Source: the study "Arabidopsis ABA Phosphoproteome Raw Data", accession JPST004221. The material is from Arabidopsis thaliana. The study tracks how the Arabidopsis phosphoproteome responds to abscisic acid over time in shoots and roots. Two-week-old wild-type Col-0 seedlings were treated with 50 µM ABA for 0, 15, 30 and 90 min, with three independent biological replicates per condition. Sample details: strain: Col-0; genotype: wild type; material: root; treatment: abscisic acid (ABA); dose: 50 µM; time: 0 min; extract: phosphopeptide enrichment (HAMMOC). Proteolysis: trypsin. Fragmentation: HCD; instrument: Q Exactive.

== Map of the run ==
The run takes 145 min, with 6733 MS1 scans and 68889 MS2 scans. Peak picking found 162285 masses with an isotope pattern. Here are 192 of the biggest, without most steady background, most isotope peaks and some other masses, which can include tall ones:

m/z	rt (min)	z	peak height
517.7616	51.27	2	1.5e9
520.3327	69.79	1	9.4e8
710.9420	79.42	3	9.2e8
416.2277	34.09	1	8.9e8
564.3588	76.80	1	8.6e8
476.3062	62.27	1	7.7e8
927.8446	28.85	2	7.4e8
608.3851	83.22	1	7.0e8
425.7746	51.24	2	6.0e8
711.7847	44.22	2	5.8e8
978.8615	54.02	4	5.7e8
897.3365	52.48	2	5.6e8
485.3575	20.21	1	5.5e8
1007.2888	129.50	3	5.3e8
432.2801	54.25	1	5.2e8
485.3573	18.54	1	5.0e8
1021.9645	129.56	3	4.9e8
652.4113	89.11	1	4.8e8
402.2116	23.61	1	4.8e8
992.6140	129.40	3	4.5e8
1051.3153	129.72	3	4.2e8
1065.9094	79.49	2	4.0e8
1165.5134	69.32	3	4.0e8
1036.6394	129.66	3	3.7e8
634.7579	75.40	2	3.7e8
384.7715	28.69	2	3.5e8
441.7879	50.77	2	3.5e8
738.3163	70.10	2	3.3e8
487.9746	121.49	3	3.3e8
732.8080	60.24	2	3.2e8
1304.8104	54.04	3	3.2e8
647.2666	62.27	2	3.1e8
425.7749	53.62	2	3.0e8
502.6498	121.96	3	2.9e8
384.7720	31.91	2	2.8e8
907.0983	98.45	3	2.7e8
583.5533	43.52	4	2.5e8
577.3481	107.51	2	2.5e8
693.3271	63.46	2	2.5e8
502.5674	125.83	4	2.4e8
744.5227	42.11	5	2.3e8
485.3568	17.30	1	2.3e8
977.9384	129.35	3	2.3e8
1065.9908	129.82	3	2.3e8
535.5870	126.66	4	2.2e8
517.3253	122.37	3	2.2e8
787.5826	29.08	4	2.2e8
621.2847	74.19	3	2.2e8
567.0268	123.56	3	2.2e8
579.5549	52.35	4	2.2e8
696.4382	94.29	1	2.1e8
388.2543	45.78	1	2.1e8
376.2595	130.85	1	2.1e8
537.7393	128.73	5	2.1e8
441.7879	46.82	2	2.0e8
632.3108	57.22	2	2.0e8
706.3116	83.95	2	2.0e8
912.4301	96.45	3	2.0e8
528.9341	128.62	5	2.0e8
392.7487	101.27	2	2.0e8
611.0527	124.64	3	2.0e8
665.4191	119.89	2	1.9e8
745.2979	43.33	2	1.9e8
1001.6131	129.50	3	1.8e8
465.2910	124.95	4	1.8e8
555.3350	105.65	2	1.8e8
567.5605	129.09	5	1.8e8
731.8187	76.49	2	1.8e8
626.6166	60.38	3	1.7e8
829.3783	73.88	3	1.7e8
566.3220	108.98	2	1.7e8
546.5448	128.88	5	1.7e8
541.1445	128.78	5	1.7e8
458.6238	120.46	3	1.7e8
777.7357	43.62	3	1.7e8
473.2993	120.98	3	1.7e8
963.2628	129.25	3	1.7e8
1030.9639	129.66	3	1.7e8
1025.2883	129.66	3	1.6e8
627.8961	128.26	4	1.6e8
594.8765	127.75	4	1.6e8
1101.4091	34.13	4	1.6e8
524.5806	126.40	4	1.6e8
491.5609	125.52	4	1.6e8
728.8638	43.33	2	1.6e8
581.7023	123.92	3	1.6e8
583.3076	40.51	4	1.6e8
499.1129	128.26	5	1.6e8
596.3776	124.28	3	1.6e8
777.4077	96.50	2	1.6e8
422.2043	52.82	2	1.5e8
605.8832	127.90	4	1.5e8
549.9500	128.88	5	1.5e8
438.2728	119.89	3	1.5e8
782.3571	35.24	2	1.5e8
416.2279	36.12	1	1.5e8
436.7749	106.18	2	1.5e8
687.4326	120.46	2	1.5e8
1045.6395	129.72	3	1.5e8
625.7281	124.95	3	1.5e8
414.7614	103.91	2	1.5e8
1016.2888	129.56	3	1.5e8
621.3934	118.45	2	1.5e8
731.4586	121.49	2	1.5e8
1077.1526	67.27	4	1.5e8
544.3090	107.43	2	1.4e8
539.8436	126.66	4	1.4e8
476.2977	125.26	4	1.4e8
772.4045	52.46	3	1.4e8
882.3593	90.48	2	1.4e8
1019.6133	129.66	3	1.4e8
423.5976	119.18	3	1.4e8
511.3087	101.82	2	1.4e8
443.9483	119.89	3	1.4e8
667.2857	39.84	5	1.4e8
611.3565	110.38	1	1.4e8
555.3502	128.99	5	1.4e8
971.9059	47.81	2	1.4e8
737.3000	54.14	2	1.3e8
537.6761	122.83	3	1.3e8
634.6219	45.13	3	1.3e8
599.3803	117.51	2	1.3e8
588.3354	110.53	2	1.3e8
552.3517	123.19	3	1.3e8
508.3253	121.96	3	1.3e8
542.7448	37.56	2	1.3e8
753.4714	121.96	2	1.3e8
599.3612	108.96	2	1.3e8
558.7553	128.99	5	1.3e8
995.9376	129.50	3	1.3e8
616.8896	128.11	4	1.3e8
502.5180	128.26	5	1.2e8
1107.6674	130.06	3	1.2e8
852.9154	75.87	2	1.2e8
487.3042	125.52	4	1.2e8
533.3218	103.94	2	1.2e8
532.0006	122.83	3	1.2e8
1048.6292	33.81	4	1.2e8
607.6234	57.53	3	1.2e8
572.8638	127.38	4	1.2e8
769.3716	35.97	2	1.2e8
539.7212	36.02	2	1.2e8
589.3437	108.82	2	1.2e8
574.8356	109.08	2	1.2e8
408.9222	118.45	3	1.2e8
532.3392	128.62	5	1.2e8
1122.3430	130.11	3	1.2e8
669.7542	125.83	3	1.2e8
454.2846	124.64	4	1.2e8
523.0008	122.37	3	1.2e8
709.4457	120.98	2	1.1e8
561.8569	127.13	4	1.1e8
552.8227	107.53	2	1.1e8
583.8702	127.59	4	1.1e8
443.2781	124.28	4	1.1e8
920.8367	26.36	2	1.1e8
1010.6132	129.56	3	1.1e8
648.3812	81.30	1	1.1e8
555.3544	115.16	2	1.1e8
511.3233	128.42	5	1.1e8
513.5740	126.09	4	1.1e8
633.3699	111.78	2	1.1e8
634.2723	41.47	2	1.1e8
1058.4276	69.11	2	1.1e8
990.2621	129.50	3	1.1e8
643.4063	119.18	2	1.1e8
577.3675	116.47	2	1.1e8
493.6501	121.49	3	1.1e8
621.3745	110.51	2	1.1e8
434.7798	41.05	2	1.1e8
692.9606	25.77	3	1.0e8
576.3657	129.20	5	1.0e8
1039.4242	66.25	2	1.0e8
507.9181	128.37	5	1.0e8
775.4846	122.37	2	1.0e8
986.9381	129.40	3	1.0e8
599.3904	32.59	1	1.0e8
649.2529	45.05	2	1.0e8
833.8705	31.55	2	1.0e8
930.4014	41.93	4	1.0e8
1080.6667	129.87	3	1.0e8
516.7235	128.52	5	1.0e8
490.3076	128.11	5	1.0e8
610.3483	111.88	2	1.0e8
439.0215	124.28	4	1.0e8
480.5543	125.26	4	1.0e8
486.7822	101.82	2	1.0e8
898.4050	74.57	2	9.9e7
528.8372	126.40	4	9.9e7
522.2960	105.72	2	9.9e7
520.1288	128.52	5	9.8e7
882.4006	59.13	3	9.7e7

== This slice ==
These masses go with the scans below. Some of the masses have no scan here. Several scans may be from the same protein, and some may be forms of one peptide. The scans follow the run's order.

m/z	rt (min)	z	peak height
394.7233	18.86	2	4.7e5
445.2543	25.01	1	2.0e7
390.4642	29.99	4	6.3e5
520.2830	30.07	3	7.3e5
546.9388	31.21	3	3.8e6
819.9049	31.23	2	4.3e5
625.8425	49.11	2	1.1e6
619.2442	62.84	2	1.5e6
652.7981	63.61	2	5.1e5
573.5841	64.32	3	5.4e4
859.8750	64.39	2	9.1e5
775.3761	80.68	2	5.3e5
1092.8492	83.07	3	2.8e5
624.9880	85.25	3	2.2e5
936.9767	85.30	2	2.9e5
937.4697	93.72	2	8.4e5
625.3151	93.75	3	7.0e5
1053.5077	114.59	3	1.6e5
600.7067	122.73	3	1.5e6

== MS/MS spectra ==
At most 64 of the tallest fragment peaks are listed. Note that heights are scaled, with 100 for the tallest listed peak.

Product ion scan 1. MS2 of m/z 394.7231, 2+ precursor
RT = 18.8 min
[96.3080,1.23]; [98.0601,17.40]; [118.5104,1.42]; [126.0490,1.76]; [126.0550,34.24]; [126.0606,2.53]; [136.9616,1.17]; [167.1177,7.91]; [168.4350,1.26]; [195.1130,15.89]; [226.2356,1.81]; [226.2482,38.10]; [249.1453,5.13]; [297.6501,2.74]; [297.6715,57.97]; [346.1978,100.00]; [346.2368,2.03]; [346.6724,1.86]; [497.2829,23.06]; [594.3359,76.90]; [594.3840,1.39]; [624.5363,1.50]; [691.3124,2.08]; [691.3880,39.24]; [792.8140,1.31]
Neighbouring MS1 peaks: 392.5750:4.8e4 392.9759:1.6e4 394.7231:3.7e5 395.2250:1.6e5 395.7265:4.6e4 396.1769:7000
Best match: unidentified

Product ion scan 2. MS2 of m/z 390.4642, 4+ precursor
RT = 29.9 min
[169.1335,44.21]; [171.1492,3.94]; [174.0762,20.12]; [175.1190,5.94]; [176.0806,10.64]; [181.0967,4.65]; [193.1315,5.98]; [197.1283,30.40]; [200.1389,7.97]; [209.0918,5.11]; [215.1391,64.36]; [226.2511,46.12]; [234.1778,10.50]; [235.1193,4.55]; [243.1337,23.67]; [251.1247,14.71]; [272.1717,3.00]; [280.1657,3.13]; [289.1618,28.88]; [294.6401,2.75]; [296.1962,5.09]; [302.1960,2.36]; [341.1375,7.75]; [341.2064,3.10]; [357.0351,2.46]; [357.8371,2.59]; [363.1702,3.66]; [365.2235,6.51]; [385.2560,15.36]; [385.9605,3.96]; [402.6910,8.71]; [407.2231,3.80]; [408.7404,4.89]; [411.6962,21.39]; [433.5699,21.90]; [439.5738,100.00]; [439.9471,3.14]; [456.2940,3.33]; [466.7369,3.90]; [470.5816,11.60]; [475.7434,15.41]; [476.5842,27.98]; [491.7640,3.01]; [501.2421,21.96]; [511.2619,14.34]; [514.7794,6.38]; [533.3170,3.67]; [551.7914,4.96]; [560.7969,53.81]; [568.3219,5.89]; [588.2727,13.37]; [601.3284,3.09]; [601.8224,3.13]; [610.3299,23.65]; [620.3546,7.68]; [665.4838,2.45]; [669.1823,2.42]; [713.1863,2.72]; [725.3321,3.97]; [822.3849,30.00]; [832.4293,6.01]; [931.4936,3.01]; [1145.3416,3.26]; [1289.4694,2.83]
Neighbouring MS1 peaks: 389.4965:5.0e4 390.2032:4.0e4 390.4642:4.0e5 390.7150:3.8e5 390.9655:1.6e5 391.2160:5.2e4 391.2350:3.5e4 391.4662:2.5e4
Best match: LEPVVAKPHSPDNR, probability 99%
Annotation:
int(PV-CO): 169.1335
y1: 175.1190
int(PV): 197.1283
int(AK): 200.1389
a2: 215.1391
int(PH): 235.1193
b2: 243.1337
y4²⁺: 251.1247
y2: 289.1618
y5²⁺: 294.6401
int(PVV): 296.1962
y6²⁺: 363.1702
precursor-H2O⁴⁺: 385.9605
y7-H2O²⁺: 402.6910
y11³⁺: 407.2231
y7²⁺: 411.6962
y12³⁺: 439.5738
y8-H2O²⁺: 466.7369
y8²⁺: 475.7434
y4: 501.2421
y9²⁺: 511.2619
y10-H2O²⁺: 551.7914
y10²⁺: 560.7969
y5: 588.2727
y11-H2O²⁺: 601.3284
y11-NH3²⁺: 601.8224
y11²⁺: 610.3299
y6: 725.3321
y7: 822.3849

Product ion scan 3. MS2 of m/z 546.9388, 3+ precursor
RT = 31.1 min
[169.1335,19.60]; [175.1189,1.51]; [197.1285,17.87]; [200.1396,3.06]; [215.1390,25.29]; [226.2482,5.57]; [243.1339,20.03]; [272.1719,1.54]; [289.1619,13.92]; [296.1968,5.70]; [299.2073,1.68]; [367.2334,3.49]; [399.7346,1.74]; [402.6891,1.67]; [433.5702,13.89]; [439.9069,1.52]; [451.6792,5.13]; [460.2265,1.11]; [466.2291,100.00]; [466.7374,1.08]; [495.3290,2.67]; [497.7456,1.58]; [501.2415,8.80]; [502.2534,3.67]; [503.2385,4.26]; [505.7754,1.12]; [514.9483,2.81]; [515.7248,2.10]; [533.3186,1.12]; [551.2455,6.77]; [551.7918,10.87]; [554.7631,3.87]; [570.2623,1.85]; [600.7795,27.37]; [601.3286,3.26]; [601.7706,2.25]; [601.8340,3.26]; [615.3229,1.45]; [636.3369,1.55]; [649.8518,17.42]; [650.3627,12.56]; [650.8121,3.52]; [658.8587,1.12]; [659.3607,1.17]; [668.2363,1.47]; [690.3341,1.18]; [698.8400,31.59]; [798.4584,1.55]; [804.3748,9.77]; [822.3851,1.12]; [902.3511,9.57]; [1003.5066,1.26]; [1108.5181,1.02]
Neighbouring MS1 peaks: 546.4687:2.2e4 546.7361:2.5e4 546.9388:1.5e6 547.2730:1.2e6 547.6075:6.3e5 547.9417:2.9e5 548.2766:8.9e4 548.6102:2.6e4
Compared with scan 2, the neutral mass is about 79.97 Da heavier. Recurring here: scan 2's b2, y1, y2 and y4. Shifted by that mass, divided by the ion's charge: that scan's y5 to 668.2363, y7 to 902.3511, y7²⁺ to 451.6792, y8²⁺ to 515.7248, y9²⁺ to 551.2455.
Best match: LEPVVAKPHS[Phospho]PDNR, probability 99%
Annotation:
int(PV-CO): 169.1335
y1: 175.1189
int(PV): 197.1285
int(AK): 200.1396
a2: 215.1390
b2: 243.1339
y2: 289.1619
int(PVV): 296.1968
int(VAK): 299.2073
int(PVVA): 367.2334
y7-H3PO4²⁺: 402.6891
y7²⁺: 451.6792
y12³⁺: 466.2291
y8-H3PO4²⁺: 466.7374
int(PVVAK): 495.3290
y4: 501.2415
y9-H3PO4²⁺: 502.2534
y8²⁺: 515.7248
y9²⁺: 551.2455
y10-H3PO4²⁺: 551.7918
y5-H3PO4: 570.2623
y10²⁺: 600.7795
y11-H3PO4²⁺: 601.3286
y11-H3PO4²⁺+i: 601.8340
y12-H3PO4²⁺: 649.8518
y5: 668.2363
y12²⁺: 698.8400
y7-H3PO4: 804.3748
y7: 902.3511
y9-H3PO4: 1003.5066

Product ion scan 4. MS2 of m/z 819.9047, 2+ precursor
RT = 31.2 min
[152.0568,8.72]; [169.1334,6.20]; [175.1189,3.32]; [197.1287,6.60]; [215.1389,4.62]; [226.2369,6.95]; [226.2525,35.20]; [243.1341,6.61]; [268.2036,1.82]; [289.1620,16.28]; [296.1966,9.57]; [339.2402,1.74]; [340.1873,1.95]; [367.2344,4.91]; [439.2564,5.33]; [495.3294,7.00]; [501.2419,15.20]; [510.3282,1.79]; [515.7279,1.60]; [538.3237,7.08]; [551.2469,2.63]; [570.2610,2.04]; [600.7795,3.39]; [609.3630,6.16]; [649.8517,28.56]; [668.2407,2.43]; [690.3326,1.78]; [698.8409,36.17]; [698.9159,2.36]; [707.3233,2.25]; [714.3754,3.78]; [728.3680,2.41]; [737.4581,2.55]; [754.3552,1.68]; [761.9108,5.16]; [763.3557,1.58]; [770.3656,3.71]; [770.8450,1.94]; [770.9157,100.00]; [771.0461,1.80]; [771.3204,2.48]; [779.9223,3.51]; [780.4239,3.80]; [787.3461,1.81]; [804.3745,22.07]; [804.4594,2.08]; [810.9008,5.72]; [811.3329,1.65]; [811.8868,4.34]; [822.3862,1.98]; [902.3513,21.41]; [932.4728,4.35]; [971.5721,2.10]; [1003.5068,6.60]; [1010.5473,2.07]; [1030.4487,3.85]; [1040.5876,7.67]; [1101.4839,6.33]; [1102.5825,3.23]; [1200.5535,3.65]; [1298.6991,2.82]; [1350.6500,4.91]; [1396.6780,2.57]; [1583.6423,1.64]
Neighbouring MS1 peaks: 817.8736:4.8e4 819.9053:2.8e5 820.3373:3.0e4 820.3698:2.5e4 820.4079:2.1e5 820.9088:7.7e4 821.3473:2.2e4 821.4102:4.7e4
Same neutral mass as scan 3, in a different charge state and at about the same time. Shared peaks include that scan's y2, y4, y5, y7, y8²⁺, y9²⁺, y10²⁺ and y12²⁺.
Best match: LEPVVAKPHS[Phospho]PDNR, probability 99%
Annotation:
int(PV-CO): 169.1334
y1: 175.1189
int(PV): 197.1287
a2: 215.1389
b2: 243.1341
y2: 289.1620
int(PVV): 296.1966
b3: 340.1873
int(PVVA): 367.2344
b4: 439.2564
int(PVVAK): 495.3294
y4: 501.2419
a5: 510.3282
y8²⁺: 515.7279
b5: 538.3237
y9²⁺: 551.2469
y5-H3PO4: 570.2610
y10²⁺: 600.7795
b6: 609.3630
y12-H3PO4²⁺: 649.8517
y5: 668.2407
y12-NH3²⁺: 690.3326
y12²⁺: 698.8409
y6-H3PO4: 707.3233
y13-H3PO4²⁺: 714.3754
b7: 737.4581
y13-H2O²⁺: 754.3552
y13²⁺: 763.3557
precursor-H3PO4²⁺: 770.9157
y7-H3PO4: 804.3745
precursor-H2O²⁺: 810.9008
y7: 902.3513
y8-H3PO4: 932.4728
b9: 971.5721
y9-H3PO4: 1003.5068
y8: 1030.4487
b10-H3PO4: 1040.5876
y9: 1101.4839
y10-H3PO4: 1102.5825
y10: 1200.5535
y12-H3PO4: 1298.6991
b12: 1350.6500
y12: 1396.6780

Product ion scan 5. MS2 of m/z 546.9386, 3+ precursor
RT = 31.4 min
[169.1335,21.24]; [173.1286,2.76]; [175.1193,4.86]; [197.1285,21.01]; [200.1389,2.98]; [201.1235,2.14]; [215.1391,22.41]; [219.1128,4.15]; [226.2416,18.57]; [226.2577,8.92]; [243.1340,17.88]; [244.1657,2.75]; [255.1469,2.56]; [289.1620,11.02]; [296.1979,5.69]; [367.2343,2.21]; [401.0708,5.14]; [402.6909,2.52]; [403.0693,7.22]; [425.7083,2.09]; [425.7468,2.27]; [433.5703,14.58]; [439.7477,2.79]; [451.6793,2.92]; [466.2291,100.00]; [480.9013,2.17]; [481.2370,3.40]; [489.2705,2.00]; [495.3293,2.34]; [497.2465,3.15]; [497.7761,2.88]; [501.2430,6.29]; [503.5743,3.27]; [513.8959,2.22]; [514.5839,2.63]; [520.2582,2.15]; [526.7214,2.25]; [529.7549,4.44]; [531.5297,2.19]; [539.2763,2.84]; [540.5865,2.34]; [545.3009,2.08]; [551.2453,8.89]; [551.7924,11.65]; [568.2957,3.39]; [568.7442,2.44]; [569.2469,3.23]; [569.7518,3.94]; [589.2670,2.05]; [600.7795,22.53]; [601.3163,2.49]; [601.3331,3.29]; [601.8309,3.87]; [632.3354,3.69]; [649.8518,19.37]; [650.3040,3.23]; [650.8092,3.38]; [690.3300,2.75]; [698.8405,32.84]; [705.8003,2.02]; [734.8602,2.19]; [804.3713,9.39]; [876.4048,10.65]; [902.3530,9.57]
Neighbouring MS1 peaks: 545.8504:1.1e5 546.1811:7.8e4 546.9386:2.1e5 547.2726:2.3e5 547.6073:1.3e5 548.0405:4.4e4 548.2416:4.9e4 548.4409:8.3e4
Same precursor as scan 3 and at about the same time. Shared peaks include that scan's y2, y4, y7, y7²⁺, y9²⁺, y10²⁺, y12²⁺ and y12³⁺.
Best match: LEPVVAKPHS[Phospho]PDNR, probability 99%
Annotation:
y1: 175.1193
a2: 215.1391
b2: 243.1340
y2: 289.1620
int(PVV): 296.1979
int(PVVA): 367.2343
y7-H3PO4²⁺: 402.6909
y7²⁺: 451.6793
y12³⁺: 466.2291
int(PVVAK): 495.3293
y4: 501.2430
y9²⁺: 551.2453
y10-H3PO4²⁺: 551.7924
y10²⁺: 600.7795
y12-H3PO4²⁺: 649.8518
y12-NH3²⁺: 690.3300
y12²⁺: 698.8405
y7-H3PO4: 804.3713
y7: 902.3530

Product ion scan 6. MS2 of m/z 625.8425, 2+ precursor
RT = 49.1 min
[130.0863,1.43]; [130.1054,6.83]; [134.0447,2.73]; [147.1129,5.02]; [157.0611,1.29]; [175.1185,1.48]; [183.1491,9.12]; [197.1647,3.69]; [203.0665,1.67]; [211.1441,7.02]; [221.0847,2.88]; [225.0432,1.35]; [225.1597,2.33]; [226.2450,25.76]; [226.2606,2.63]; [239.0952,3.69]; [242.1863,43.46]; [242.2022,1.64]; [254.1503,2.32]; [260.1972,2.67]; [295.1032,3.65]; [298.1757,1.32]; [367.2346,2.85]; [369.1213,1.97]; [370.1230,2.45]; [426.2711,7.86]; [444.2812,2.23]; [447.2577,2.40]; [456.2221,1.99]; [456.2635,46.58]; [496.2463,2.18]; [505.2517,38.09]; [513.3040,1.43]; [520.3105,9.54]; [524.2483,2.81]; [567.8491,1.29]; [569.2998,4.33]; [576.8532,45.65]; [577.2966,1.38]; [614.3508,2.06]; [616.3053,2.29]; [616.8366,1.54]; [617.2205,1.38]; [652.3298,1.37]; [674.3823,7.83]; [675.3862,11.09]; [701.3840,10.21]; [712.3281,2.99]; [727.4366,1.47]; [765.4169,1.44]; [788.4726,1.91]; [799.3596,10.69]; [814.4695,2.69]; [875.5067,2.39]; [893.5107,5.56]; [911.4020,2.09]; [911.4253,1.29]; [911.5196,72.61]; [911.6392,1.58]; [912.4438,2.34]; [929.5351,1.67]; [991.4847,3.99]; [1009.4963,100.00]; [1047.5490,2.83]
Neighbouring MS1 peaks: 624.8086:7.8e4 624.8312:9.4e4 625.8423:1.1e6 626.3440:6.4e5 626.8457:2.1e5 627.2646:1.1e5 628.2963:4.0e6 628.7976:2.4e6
Best match: IKPLSTSPS[Phospho]LK, probability 90%; alternatively IKPLSTS[Phospho]PSLK, probability 5%
These differ only in where the modification sits.
Annotation (best match):
y1-NH3: 130.0863
y1: 147.1129
int(PL-CO): 183.1491
int(PL): 211.1441
b2-NH3: 225.1597
b2: 242.1863
y2: 260.1972
int(PLS): 298.1757
y4-H3PO4: 426.2711
b9-H3PO4²⁺: 447.2577
y9-H3PO4²⁺: 456.2635
b9²⁺: 496.2463
y9²⁺: 505.2517
y5-H3PO4: 513.3040
y10-H3PO4²⁺: 520.3105
y4: 524.2483
y10²⁺: 569.2998
precursor-H3PO4²⁺: 576.8532
y6-H3PO4: 614.3508
precursor-H2O²⁺: 616.8366
y7-H3PO4: 701.3840
y6: 712.3281
b7: 727.4366
y7: 799.3596
y8-H3PO4: 814.4695
b9-H3PO4: 893.5107
y9-H3PO4: 911.5196
y8: 912.4438
b9: 991.4847
y9: 1009.4963

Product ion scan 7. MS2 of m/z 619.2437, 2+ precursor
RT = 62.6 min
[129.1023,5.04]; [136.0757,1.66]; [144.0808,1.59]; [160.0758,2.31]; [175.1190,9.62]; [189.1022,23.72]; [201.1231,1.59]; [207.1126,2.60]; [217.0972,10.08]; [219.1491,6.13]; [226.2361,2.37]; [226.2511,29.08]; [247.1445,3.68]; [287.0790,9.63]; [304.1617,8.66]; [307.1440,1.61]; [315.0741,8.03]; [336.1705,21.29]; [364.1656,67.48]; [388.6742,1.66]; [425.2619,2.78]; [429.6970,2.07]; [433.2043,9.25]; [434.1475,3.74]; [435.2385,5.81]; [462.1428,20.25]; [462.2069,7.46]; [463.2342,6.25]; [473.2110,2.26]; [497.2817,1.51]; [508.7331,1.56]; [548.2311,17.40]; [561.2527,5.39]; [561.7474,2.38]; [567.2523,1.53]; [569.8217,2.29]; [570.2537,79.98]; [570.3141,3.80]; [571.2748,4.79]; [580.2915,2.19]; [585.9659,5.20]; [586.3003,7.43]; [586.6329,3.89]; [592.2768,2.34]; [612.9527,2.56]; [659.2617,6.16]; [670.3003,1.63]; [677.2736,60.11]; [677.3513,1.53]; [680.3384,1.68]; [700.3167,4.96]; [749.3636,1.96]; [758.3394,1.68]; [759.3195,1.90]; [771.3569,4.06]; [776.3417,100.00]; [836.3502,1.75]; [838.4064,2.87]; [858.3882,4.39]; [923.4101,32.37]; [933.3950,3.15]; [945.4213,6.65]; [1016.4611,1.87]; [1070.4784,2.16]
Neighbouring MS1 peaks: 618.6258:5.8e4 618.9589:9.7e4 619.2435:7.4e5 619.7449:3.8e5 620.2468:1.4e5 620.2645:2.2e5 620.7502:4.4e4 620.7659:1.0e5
Best match: S[Phospho]FFVEDEER, probability 99%
Annotation:
y1: 175.1190
b2-H3PO4: 217.0972
int(FV-CO): 219.1491
int(FV): 247.1445
a2: 287.0790
y2: 304.1617
b2: 315.0741
b3-H3PO4: 364.1656
y6²⁺: 388.6742
y3: 433.2043
a3: 434.1475
b3: 462.1428
y7²⁺: 462.2069
b4-H3PO4: 463.2342
y4: 548.2311
precursor-H3PO4²⁺: 570.2537
b5-H3PO4: 592.2768
y5-H2O: 659.2617
y5: 677.2736
y6-NH3: 759.3195
y6: 776.3417
b7-H3PO4: 836.3502
y7: 923.4101
y8: 1070.4784

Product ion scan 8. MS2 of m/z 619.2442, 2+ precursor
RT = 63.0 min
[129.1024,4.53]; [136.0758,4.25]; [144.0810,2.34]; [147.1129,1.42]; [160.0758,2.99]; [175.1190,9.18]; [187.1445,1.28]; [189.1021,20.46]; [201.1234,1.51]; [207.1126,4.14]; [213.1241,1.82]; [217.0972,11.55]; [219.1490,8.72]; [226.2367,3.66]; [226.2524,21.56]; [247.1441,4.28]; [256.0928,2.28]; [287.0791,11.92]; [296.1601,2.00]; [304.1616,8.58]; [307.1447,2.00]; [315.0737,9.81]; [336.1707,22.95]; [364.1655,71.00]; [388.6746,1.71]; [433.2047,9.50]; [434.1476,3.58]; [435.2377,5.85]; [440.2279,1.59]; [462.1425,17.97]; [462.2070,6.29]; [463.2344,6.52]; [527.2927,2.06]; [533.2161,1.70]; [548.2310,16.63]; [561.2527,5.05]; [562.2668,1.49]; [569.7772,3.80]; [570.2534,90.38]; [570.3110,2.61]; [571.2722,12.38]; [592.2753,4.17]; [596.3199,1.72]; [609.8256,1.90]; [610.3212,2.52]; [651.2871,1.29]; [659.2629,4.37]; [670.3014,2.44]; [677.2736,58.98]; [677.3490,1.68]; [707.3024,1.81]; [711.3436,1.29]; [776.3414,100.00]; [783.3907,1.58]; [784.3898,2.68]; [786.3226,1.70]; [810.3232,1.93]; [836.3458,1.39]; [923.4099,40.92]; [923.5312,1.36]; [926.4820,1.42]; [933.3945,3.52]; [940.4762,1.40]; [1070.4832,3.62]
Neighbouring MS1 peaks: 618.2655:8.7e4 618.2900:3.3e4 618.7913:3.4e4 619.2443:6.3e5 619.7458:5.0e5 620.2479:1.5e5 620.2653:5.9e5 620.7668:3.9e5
Same precursor as scan 7 and at about the same time. Shared peaks include scan 7's y3, y4, y5, y6, y6²⁺, y7, y7²⁺ and y8.
Best match: S[Phospho]FFVEDEER, probability 99%
Annotation:
y1: 175.1190
b2-H3PO4: 217.0972
int(FV-CO): 219.1490
int(FV): 247.1441
a2: 287.0791
y2: 304.1616
b2: 315.0737
b3-H3PO4: 364.1655
y6²⁺: 388.6746
y3: 433.2047
a3: 434.1476
b3: 462.1425
y7²⁺: 462.2070
b4-H3PO4: 463.2344
y4: 548.2310
precursor-H3PO4²⁺: 570.2534
b5-H3PO4: 592.2753
y5-H2O: 659.2629
y5: 677.2736
b6-H3PO4: 707.3024
y6: 776.3414
b7-H3PO4: 836.3458
y7: 923.4099
y8: 1070.4832

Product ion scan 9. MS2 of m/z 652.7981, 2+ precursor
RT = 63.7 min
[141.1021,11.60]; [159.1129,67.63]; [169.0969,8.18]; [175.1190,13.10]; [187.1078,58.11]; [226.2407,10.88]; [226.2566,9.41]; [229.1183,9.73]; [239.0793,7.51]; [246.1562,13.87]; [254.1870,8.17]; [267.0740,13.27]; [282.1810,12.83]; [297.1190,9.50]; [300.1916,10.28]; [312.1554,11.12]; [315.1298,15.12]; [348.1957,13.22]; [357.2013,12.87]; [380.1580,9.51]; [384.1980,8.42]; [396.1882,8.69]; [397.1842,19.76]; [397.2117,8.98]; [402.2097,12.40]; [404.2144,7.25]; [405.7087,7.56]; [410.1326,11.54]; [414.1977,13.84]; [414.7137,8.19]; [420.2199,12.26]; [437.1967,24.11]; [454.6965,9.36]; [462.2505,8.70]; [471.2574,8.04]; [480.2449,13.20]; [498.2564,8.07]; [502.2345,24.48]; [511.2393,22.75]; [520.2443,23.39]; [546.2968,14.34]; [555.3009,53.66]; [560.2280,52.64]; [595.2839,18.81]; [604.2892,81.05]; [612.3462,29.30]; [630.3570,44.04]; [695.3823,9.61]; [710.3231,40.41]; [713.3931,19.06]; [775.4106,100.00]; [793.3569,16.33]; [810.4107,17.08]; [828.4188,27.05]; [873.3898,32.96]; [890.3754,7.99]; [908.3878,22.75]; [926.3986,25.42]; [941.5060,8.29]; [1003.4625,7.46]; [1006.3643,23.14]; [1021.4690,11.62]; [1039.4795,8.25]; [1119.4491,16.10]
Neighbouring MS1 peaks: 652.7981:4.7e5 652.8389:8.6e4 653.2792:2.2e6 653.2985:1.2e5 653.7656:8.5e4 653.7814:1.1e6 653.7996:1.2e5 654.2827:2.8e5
Best match: ASSSVPSFS[Phospho]VTR, probability 30%; alternatively ASSSVPS[Phospho]FSVTR, probability 20%; alternatively ASSSVPSFSVT[Phospho]R, probability 10%
These differ only in where the modification sits.
Annotation (best match):
y1: 175.1190
b4-H2O: 315.1298
y6-NH3²⁺: 380.1580
b5-H2O: 414.1977
y7²⁺: 437.1967
y7-H3PO4: 775.4106
y7: 873.3898

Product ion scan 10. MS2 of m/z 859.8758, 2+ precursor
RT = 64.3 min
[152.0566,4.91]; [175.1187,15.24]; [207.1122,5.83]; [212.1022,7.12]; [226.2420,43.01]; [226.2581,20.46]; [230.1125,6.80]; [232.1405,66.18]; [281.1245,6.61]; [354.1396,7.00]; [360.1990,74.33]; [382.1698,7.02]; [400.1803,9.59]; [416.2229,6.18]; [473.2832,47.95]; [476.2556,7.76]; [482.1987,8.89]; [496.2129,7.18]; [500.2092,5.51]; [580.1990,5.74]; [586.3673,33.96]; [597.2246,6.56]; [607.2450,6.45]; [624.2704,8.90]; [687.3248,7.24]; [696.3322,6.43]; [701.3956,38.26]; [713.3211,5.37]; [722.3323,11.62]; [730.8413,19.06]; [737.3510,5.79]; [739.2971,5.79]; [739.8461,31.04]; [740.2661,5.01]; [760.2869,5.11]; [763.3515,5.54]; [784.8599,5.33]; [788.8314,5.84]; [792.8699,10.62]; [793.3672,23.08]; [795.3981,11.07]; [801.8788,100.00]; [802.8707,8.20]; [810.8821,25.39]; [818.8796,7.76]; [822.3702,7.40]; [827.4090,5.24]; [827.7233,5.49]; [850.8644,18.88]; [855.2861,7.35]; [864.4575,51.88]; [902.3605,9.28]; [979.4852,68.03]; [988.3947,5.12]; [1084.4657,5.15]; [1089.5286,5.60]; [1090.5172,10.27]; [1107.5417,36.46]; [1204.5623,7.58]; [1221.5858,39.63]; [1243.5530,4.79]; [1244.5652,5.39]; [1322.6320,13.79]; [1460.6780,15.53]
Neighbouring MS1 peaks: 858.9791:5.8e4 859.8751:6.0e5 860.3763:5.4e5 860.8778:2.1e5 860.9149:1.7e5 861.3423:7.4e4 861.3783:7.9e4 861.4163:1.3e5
Best match: AASS[Phospho]TNQDYDLLQGR, probability 95%
Annotation:
y1: 175.1187
b3-H2O: 212.1022
b3: 230.1125
y2: 232.1405
y3: 360.1990
b5-H3PO4: 400.1803
y4: 473.2832
y5: 586.3673
y12-H3PO4²⁺: 696.3322
y6: 701.3956
y13-H3PO4²⁺: 739.8461
b7: 740.2661
y13²⁺: 788.8314
precursor-H3PO4²⁺: 810.8821
precursor-H2O²⁺: 850.8644
b8: 855.2861
y7: 864.4575
y8: 979.4852
y9-H2O: 1089.5286
y9-NH3: 1090.5172
y9: 1107.5417
y10-NH3: 1204.5623
y10: 1221.5858
y11: 1322.6320

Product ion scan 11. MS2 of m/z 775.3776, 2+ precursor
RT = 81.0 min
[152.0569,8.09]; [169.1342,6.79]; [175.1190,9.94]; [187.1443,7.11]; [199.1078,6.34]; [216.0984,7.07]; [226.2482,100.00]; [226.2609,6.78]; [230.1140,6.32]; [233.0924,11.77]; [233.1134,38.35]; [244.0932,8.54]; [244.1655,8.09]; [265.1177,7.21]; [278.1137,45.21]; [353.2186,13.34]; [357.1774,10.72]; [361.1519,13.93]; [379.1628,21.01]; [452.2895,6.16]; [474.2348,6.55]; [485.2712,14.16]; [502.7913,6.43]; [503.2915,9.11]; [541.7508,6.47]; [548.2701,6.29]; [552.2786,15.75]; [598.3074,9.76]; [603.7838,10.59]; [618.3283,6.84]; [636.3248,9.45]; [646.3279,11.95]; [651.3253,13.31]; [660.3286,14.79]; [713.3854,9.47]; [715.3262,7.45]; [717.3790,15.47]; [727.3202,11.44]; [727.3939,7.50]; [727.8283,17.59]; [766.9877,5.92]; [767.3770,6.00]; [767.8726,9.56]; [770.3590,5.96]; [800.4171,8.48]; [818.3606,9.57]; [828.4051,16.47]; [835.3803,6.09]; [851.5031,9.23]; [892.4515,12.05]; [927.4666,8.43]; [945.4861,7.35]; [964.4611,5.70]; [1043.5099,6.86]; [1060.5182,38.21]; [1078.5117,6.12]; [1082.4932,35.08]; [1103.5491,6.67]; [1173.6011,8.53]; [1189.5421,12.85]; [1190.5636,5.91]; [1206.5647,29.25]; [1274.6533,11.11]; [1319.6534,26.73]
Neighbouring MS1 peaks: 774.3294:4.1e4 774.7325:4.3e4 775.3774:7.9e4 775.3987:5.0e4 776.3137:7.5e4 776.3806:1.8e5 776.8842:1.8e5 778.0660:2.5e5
Best match: unassigned

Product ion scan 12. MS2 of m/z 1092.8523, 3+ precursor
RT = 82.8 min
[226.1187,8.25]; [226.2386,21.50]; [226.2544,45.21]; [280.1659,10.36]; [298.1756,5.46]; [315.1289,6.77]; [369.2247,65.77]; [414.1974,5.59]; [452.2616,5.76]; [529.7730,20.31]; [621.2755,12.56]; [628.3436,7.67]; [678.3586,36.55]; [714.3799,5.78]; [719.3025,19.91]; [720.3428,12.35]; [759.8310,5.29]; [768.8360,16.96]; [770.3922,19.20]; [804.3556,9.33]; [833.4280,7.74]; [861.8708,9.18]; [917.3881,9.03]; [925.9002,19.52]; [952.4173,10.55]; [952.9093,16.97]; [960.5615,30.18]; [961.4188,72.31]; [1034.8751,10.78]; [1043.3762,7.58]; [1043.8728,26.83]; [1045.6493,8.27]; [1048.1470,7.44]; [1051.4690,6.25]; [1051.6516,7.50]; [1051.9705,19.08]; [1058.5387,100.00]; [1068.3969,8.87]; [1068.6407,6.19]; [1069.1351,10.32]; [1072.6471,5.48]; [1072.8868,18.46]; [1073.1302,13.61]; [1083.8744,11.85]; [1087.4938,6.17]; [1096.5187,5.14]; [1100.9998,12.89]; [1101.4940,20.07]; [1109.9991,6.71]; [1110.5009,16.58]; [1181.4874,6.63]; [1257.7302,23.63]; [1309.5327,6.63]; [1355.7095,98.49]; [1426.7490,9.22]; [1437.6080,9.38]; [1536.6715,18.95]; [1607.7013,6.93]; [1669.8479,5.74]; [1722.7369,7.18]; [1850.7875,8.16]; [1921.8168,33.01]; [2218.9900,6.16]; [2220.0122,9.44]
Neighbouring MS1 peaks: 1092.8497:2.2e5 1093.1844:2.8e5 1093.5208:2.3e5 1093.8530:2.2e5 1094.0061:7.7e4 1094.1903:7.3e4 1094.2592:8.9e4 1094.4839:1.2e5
Best match: DGVTQNEHQGDQQVADQAPTVPQIVAT[Phospho]PPR, probability 90%
Annotation:
int(PQ): 226.1187
int(PTV-H2O): 280.1659
int(PTV): 298.1756
int(ADQ): 315.1289
y3: 369.2247
int(QVAD): 414.1974
y4-H3PO4: 452.2616
y9²⁺: 529.7730
y5: 621.2755
y12²⁺: 678.3586
b13²⁺: 719.3025
y6: 720.3428
b14-H2O²⁺: 759.8310
b14²⁺: 768.8360
b15²⁺: 804.3556
y7: 833.4280
b16²⁺: 861.8708
b17-NH3²⁺: 917.3881
b17²⁺: 925.9002
b18-H2O²⁺: 952.4173
b18-NH3²⁺: 952.9093
y9-H3PO4: 960.5615
b18²⁺: 961.4188
b20-H2O²⁺: 1051.4690
y9: 1058.5387
b21-H2O²⁺: 1100.9998
b21-NH3²⁺: 1101.4940
b21²⁺: 1109.9991
b21²⁺+i: 1110.5009
b11: 1181.4874
y12-H3PO4: 1257.7302
b12: 1309.5327
y12: 1355.7095
y13: 1426.7490
b13: 1437.6080
b14: 1536.6715
b15: 1607.7013
y15: 1669.8479
b16: 1722.7369
b17: 1850.7875
b18: 1921.8168
b21: 2218.9900

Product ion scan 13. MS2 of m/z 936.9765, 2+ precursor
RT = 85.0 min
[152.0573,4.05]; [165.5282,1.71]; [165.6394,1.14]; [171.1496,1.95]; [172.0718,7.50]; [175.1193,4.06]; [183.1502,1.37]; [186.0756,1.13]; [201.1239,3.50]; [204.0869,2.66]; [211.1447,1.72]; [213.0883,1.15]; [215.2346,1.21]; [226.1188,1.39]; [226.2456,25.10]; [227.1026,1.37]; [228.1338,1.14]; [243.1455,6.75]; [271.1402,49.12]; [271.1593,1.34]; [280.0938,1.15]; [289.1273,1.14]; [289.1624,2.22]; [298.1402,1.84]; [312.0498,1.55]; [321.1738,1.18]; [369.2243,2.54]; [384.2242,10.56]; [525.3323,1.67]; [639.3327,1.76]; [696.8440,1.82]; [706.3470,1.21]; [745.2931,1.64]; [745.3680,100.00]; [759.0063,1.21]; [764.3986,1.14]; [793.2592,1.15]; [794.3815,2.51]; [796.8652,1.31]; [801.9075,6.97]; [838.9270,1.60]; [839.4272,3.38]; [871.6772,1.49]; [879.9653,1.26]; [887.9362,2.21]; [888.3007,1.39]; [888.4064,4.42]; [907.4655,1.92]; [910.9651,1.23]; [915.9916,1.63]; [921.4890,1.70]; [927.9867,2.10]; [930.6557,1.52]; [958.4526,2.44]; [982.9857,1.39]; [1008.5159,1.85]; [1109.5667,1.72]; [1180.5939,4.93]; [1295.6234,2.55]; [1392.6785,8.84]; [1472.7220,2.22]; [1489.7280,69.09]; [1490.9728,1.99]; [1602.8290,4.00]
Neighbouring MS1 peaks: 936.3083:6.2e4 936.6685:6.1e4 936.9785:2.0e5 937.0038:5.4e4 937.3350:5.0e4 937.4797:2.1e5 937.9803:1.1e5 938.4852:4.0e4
Best match: NGVIPPDATTLNYVENR, probability 99%
Annotation:
b2: 172.0718
y1: 175.1193
int(IP-CO): 183.1502
int(IP): 211.1447
int(PD): 213.0883
int(LN): 228.1338
a3: 243.1455
b3: 271.1402
y2: 289.1624
b4: 384.2242
y12²⁺: 696.8440
y13²⁺: 745.3680
b8: 764.3986
y6: 794.3815
y14²⁺: 801.9075
y16²⁺: 879.9653
y7: 907.4655
y8: 1008.5159
y9: 1109.5667
y10: 1180.5939
y11: 1295.6234
y12: 1392.6785
y13: 1489.7280
y14: 1602.8290

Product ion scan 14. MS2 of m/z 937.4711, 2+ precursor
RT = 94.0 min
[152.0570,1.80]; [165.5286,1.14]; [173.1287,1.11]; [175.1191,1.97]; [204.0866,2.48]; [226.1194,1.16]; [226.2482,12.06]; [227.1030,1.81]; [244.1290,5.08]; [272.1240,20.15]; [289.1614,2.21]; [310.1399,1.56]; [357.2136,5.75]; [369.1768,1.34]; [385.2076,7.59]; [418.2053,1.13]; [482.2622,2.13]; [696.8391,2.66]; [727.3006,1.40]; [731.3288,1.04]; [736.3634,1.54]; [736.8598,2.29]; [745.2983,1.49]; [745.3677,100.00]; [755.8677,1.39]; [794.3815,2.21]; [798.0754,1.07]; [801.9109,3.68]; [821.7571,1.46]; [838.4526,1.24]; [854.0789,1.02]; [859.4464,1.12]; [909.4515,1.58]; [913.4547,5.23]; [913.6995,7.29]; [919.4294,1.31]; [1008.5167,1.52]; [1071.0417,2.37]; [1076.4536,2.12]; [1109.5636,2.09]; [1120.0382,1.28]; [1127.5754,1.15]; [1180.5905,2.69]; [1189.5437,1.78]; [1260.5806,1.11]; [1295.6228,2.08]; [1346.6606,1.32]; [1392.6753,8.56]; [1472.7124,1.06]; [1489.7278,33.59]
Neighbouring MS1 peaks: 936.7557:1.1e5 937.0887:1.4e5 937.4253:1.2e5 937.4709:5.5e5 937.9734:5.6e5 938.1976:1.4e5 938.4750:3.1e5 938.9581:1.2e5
Relative to scan 13, this peptide measures about 0.99 Da heavier. The peaks in common include scan 13's y9, y10, y11, y12, y12²⁺, y13, y13²⁺ and y14²⁺. Shifted by that mass: scan 13's b3 to 272.1240, b4 to 385.2076.
Best match: N[Deamidated]GVIPPDATTLNYVENR, probability 95%
Annotation:
y1: 175.1191
a3: 244.1290
b3: 272.1240
y2: 289.1614
int(PPD): 310.1399
a4: 357.2136
b4: 385.2076
y3: 418.2053
b5: 482.2622
y12²⁺: 696.8391
y13-H2O²⁺: 736.3634
y13-NH3²⁺: 736.8598
y13²⁺: 745.3677
y6: 794.3815
y14²⁺: 801.9109
y8: 1008.5167
y9: 1109.5636
y10: 1180.5905
y11: 1295.6228
y12: 1392.6753
y13-NH3: 1472.7124
y13: 1489.7278

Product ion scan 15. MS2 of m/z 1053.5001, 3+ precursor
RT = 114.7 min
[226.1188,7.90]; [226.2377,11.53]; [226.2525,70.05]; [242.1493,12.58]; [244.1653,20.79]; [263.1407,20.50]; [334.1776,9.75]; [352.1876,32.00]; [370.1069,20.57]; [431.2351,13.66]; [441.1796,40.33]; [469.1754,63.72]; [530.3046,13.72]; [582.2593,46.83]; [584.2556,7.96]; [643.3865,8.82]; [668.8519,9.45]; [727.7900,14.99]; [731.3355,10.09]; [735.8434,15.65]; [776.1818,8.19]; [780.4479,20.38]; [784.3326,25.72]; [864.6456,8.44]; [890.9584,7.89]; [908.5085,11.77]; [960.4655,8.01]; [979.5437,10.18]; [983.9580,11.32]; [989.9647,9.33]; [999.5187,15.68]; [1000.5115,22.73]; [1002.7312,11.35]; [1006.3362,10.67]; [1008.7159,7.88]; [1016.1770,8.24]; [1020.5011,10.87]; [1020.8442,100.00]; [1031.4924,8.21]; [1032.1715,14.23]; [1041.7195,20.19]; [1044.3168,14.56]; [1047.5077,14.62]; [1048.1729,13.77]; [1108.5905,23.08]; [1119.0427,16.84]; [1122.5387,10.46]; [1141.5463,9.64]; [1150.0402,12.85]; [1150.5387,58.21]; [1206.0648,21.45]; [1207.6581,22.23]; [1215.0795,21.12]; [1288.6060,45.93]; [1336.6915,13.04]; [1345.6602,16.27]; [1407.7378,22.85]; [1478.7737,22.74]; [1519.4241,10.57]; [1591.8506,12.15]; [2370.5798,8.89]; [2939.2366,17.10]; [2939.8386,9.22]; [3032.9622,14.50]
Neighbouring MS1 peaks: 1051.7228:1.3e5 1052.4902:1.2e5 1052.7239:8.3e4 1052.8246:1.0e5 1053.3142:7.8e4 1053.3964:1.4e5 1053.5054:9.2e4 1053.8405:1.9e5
Best match: [Acetyl]-M[Oxidation]ESNRGQGS[Phospho]IQQLLAAEVEAQHIVNAAR, probability 45%; alternatively [Acetyl]-M[Oxidation]ES[Phospho]NRGQGSIQQLLAAEVEAQHIVNAAR, probability 45%
These differ only in where the modification sits.
Annotation (best match):
y4: 431.2351
y5: 530.3046
y6: 643.3865
y12²⁺: 668.8519
b12²⁺: 727.7900
y7: 780.4479
b13²⁺: 784.3326
y8: 908.5085
y9: 979.5437
precursor-H3PO4³⁺: 1020.8442
precursor-CH4SO³⁺: 1032.1715
precursor-H2O³⁺: 1047.5077
y10: 1108.5905
y11: 1207.6581
y12: 1336.6915
y13: 1407.7378
y14: 1478.7737
y15: 1591.8506

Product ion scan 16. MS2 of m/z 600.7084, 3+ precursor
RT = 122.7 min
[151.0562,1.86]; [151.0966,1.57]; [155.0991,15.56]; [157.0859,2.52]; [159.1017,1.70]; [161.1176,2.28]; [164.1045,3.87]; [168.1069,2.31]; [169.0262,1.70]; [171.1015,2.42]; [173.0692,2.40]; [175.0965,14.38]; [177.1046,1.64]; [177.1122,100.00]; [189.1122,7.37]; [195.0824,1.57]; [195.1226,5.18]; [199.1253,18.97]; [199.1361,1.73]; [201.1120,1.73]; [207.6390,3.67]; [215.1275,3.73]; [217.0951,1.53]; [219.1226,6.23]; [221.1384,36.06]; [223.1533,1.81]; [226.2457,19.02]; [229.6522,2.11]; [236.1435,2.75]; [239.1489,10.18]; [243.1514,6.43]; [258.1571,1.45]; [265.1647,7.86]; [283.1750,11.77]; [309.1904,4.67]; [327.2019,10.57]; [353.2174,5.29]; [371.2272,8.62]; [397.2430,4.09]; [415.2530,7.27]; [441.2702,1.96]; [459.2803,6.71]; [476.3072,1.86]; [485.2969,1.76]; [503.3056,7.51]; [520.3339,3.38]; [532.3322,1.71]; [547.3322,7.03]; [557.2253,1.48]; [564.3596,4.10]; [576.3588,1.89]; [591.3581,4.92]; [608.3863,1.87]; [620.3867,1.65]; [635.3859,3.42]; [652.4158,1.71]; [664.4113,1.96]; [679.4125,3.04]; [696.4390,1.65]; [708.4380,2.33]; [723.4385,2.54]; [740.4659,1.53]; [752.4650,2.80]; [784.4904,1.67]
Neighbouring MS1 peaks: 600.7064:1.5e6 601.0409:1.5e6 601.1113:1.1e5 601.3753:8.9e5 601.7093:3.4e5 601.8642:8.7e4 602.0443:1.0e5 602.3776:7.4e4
Best match: not identified

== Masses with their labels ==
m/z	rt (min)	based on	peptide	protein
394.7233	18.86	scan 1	no label	-
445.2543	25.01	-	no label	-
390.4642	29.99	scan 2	LEPVVAKPHSPDNR	IIL1
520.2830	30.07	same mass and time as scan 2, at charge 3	LEPVVAKPHSPDNR	IIL1
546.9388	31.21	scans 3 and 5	LEPVVAKPHS[Phospho]PDNR	IIL1
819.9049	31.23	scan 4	LEPVVAKPHS[Phospho]PDNR	IIL1
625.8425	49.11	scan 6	IKPLSTSPS[Phospho]LK (site uncertain)	GPI ethanolamine phosphate transferase 1 (A0A7G2EHA4)
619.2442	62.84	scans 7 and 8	S[Phospho]FFVEDEER	ANN4
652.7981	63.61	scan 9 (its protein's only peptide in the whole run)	ASSSVPSFS[Phospho]VTR (only a guess)	LECRK63, if the peptide is right (rests on one peptide)
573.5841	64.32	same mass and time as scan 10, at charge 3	AASS[Phospho]TNQDYDLLQGR	LDL3
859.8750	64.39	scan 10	AASS[Phospho]TNQDYDLLQGR	LDL3
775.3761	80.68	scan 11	no label	-
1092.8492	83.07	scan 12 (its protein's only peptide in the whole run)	DGVTQNEHQGDQQVADQAPTVPQIVAT[Phospho]PPR	RING-type domain-containing protein (A0A384LAJ8) (rests on one peptide)
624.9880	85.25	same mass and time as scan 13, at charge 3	NGVIPPDATTLNYVENR	IIL1
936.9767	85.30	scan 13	NGVIPPDATTLNYVENR	IIL1
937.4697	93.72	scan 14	N[Deamidated]GVIPPDATTLNYVENR	IIL1
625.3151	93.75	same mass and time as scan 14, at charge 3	N[Deamidated]GVIPPDATTLNYVENR	IIL1
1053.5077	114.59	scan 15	[Acetyl]-M[Oxidation]ESNRGQGS[Phospho]IQQLLAAEVEAQHIVNAAR (site uncertain)	GPI ethanolamine phosphate transferase 1 (A0A7G2EHA4)
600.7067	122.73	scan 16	no label	-

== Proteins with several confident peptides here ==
- Scans 2, 3, 4, 5, 13 and 14: 2 peptides of 3-isopropylmalate dehydratase large subunit, chloroplastic (IIL1, Q94AR8). These scans cover residues 301-317 and 344-357 of its 509 residues.
- Scans 6 and 15: 2 peptides of GPI ethanolamine phosphate transferase 1 (AT9943_LOCUS9803, A0A7G2EHA4). These scans cover residues 1-28 and 1120-1130 of its 1132 residues.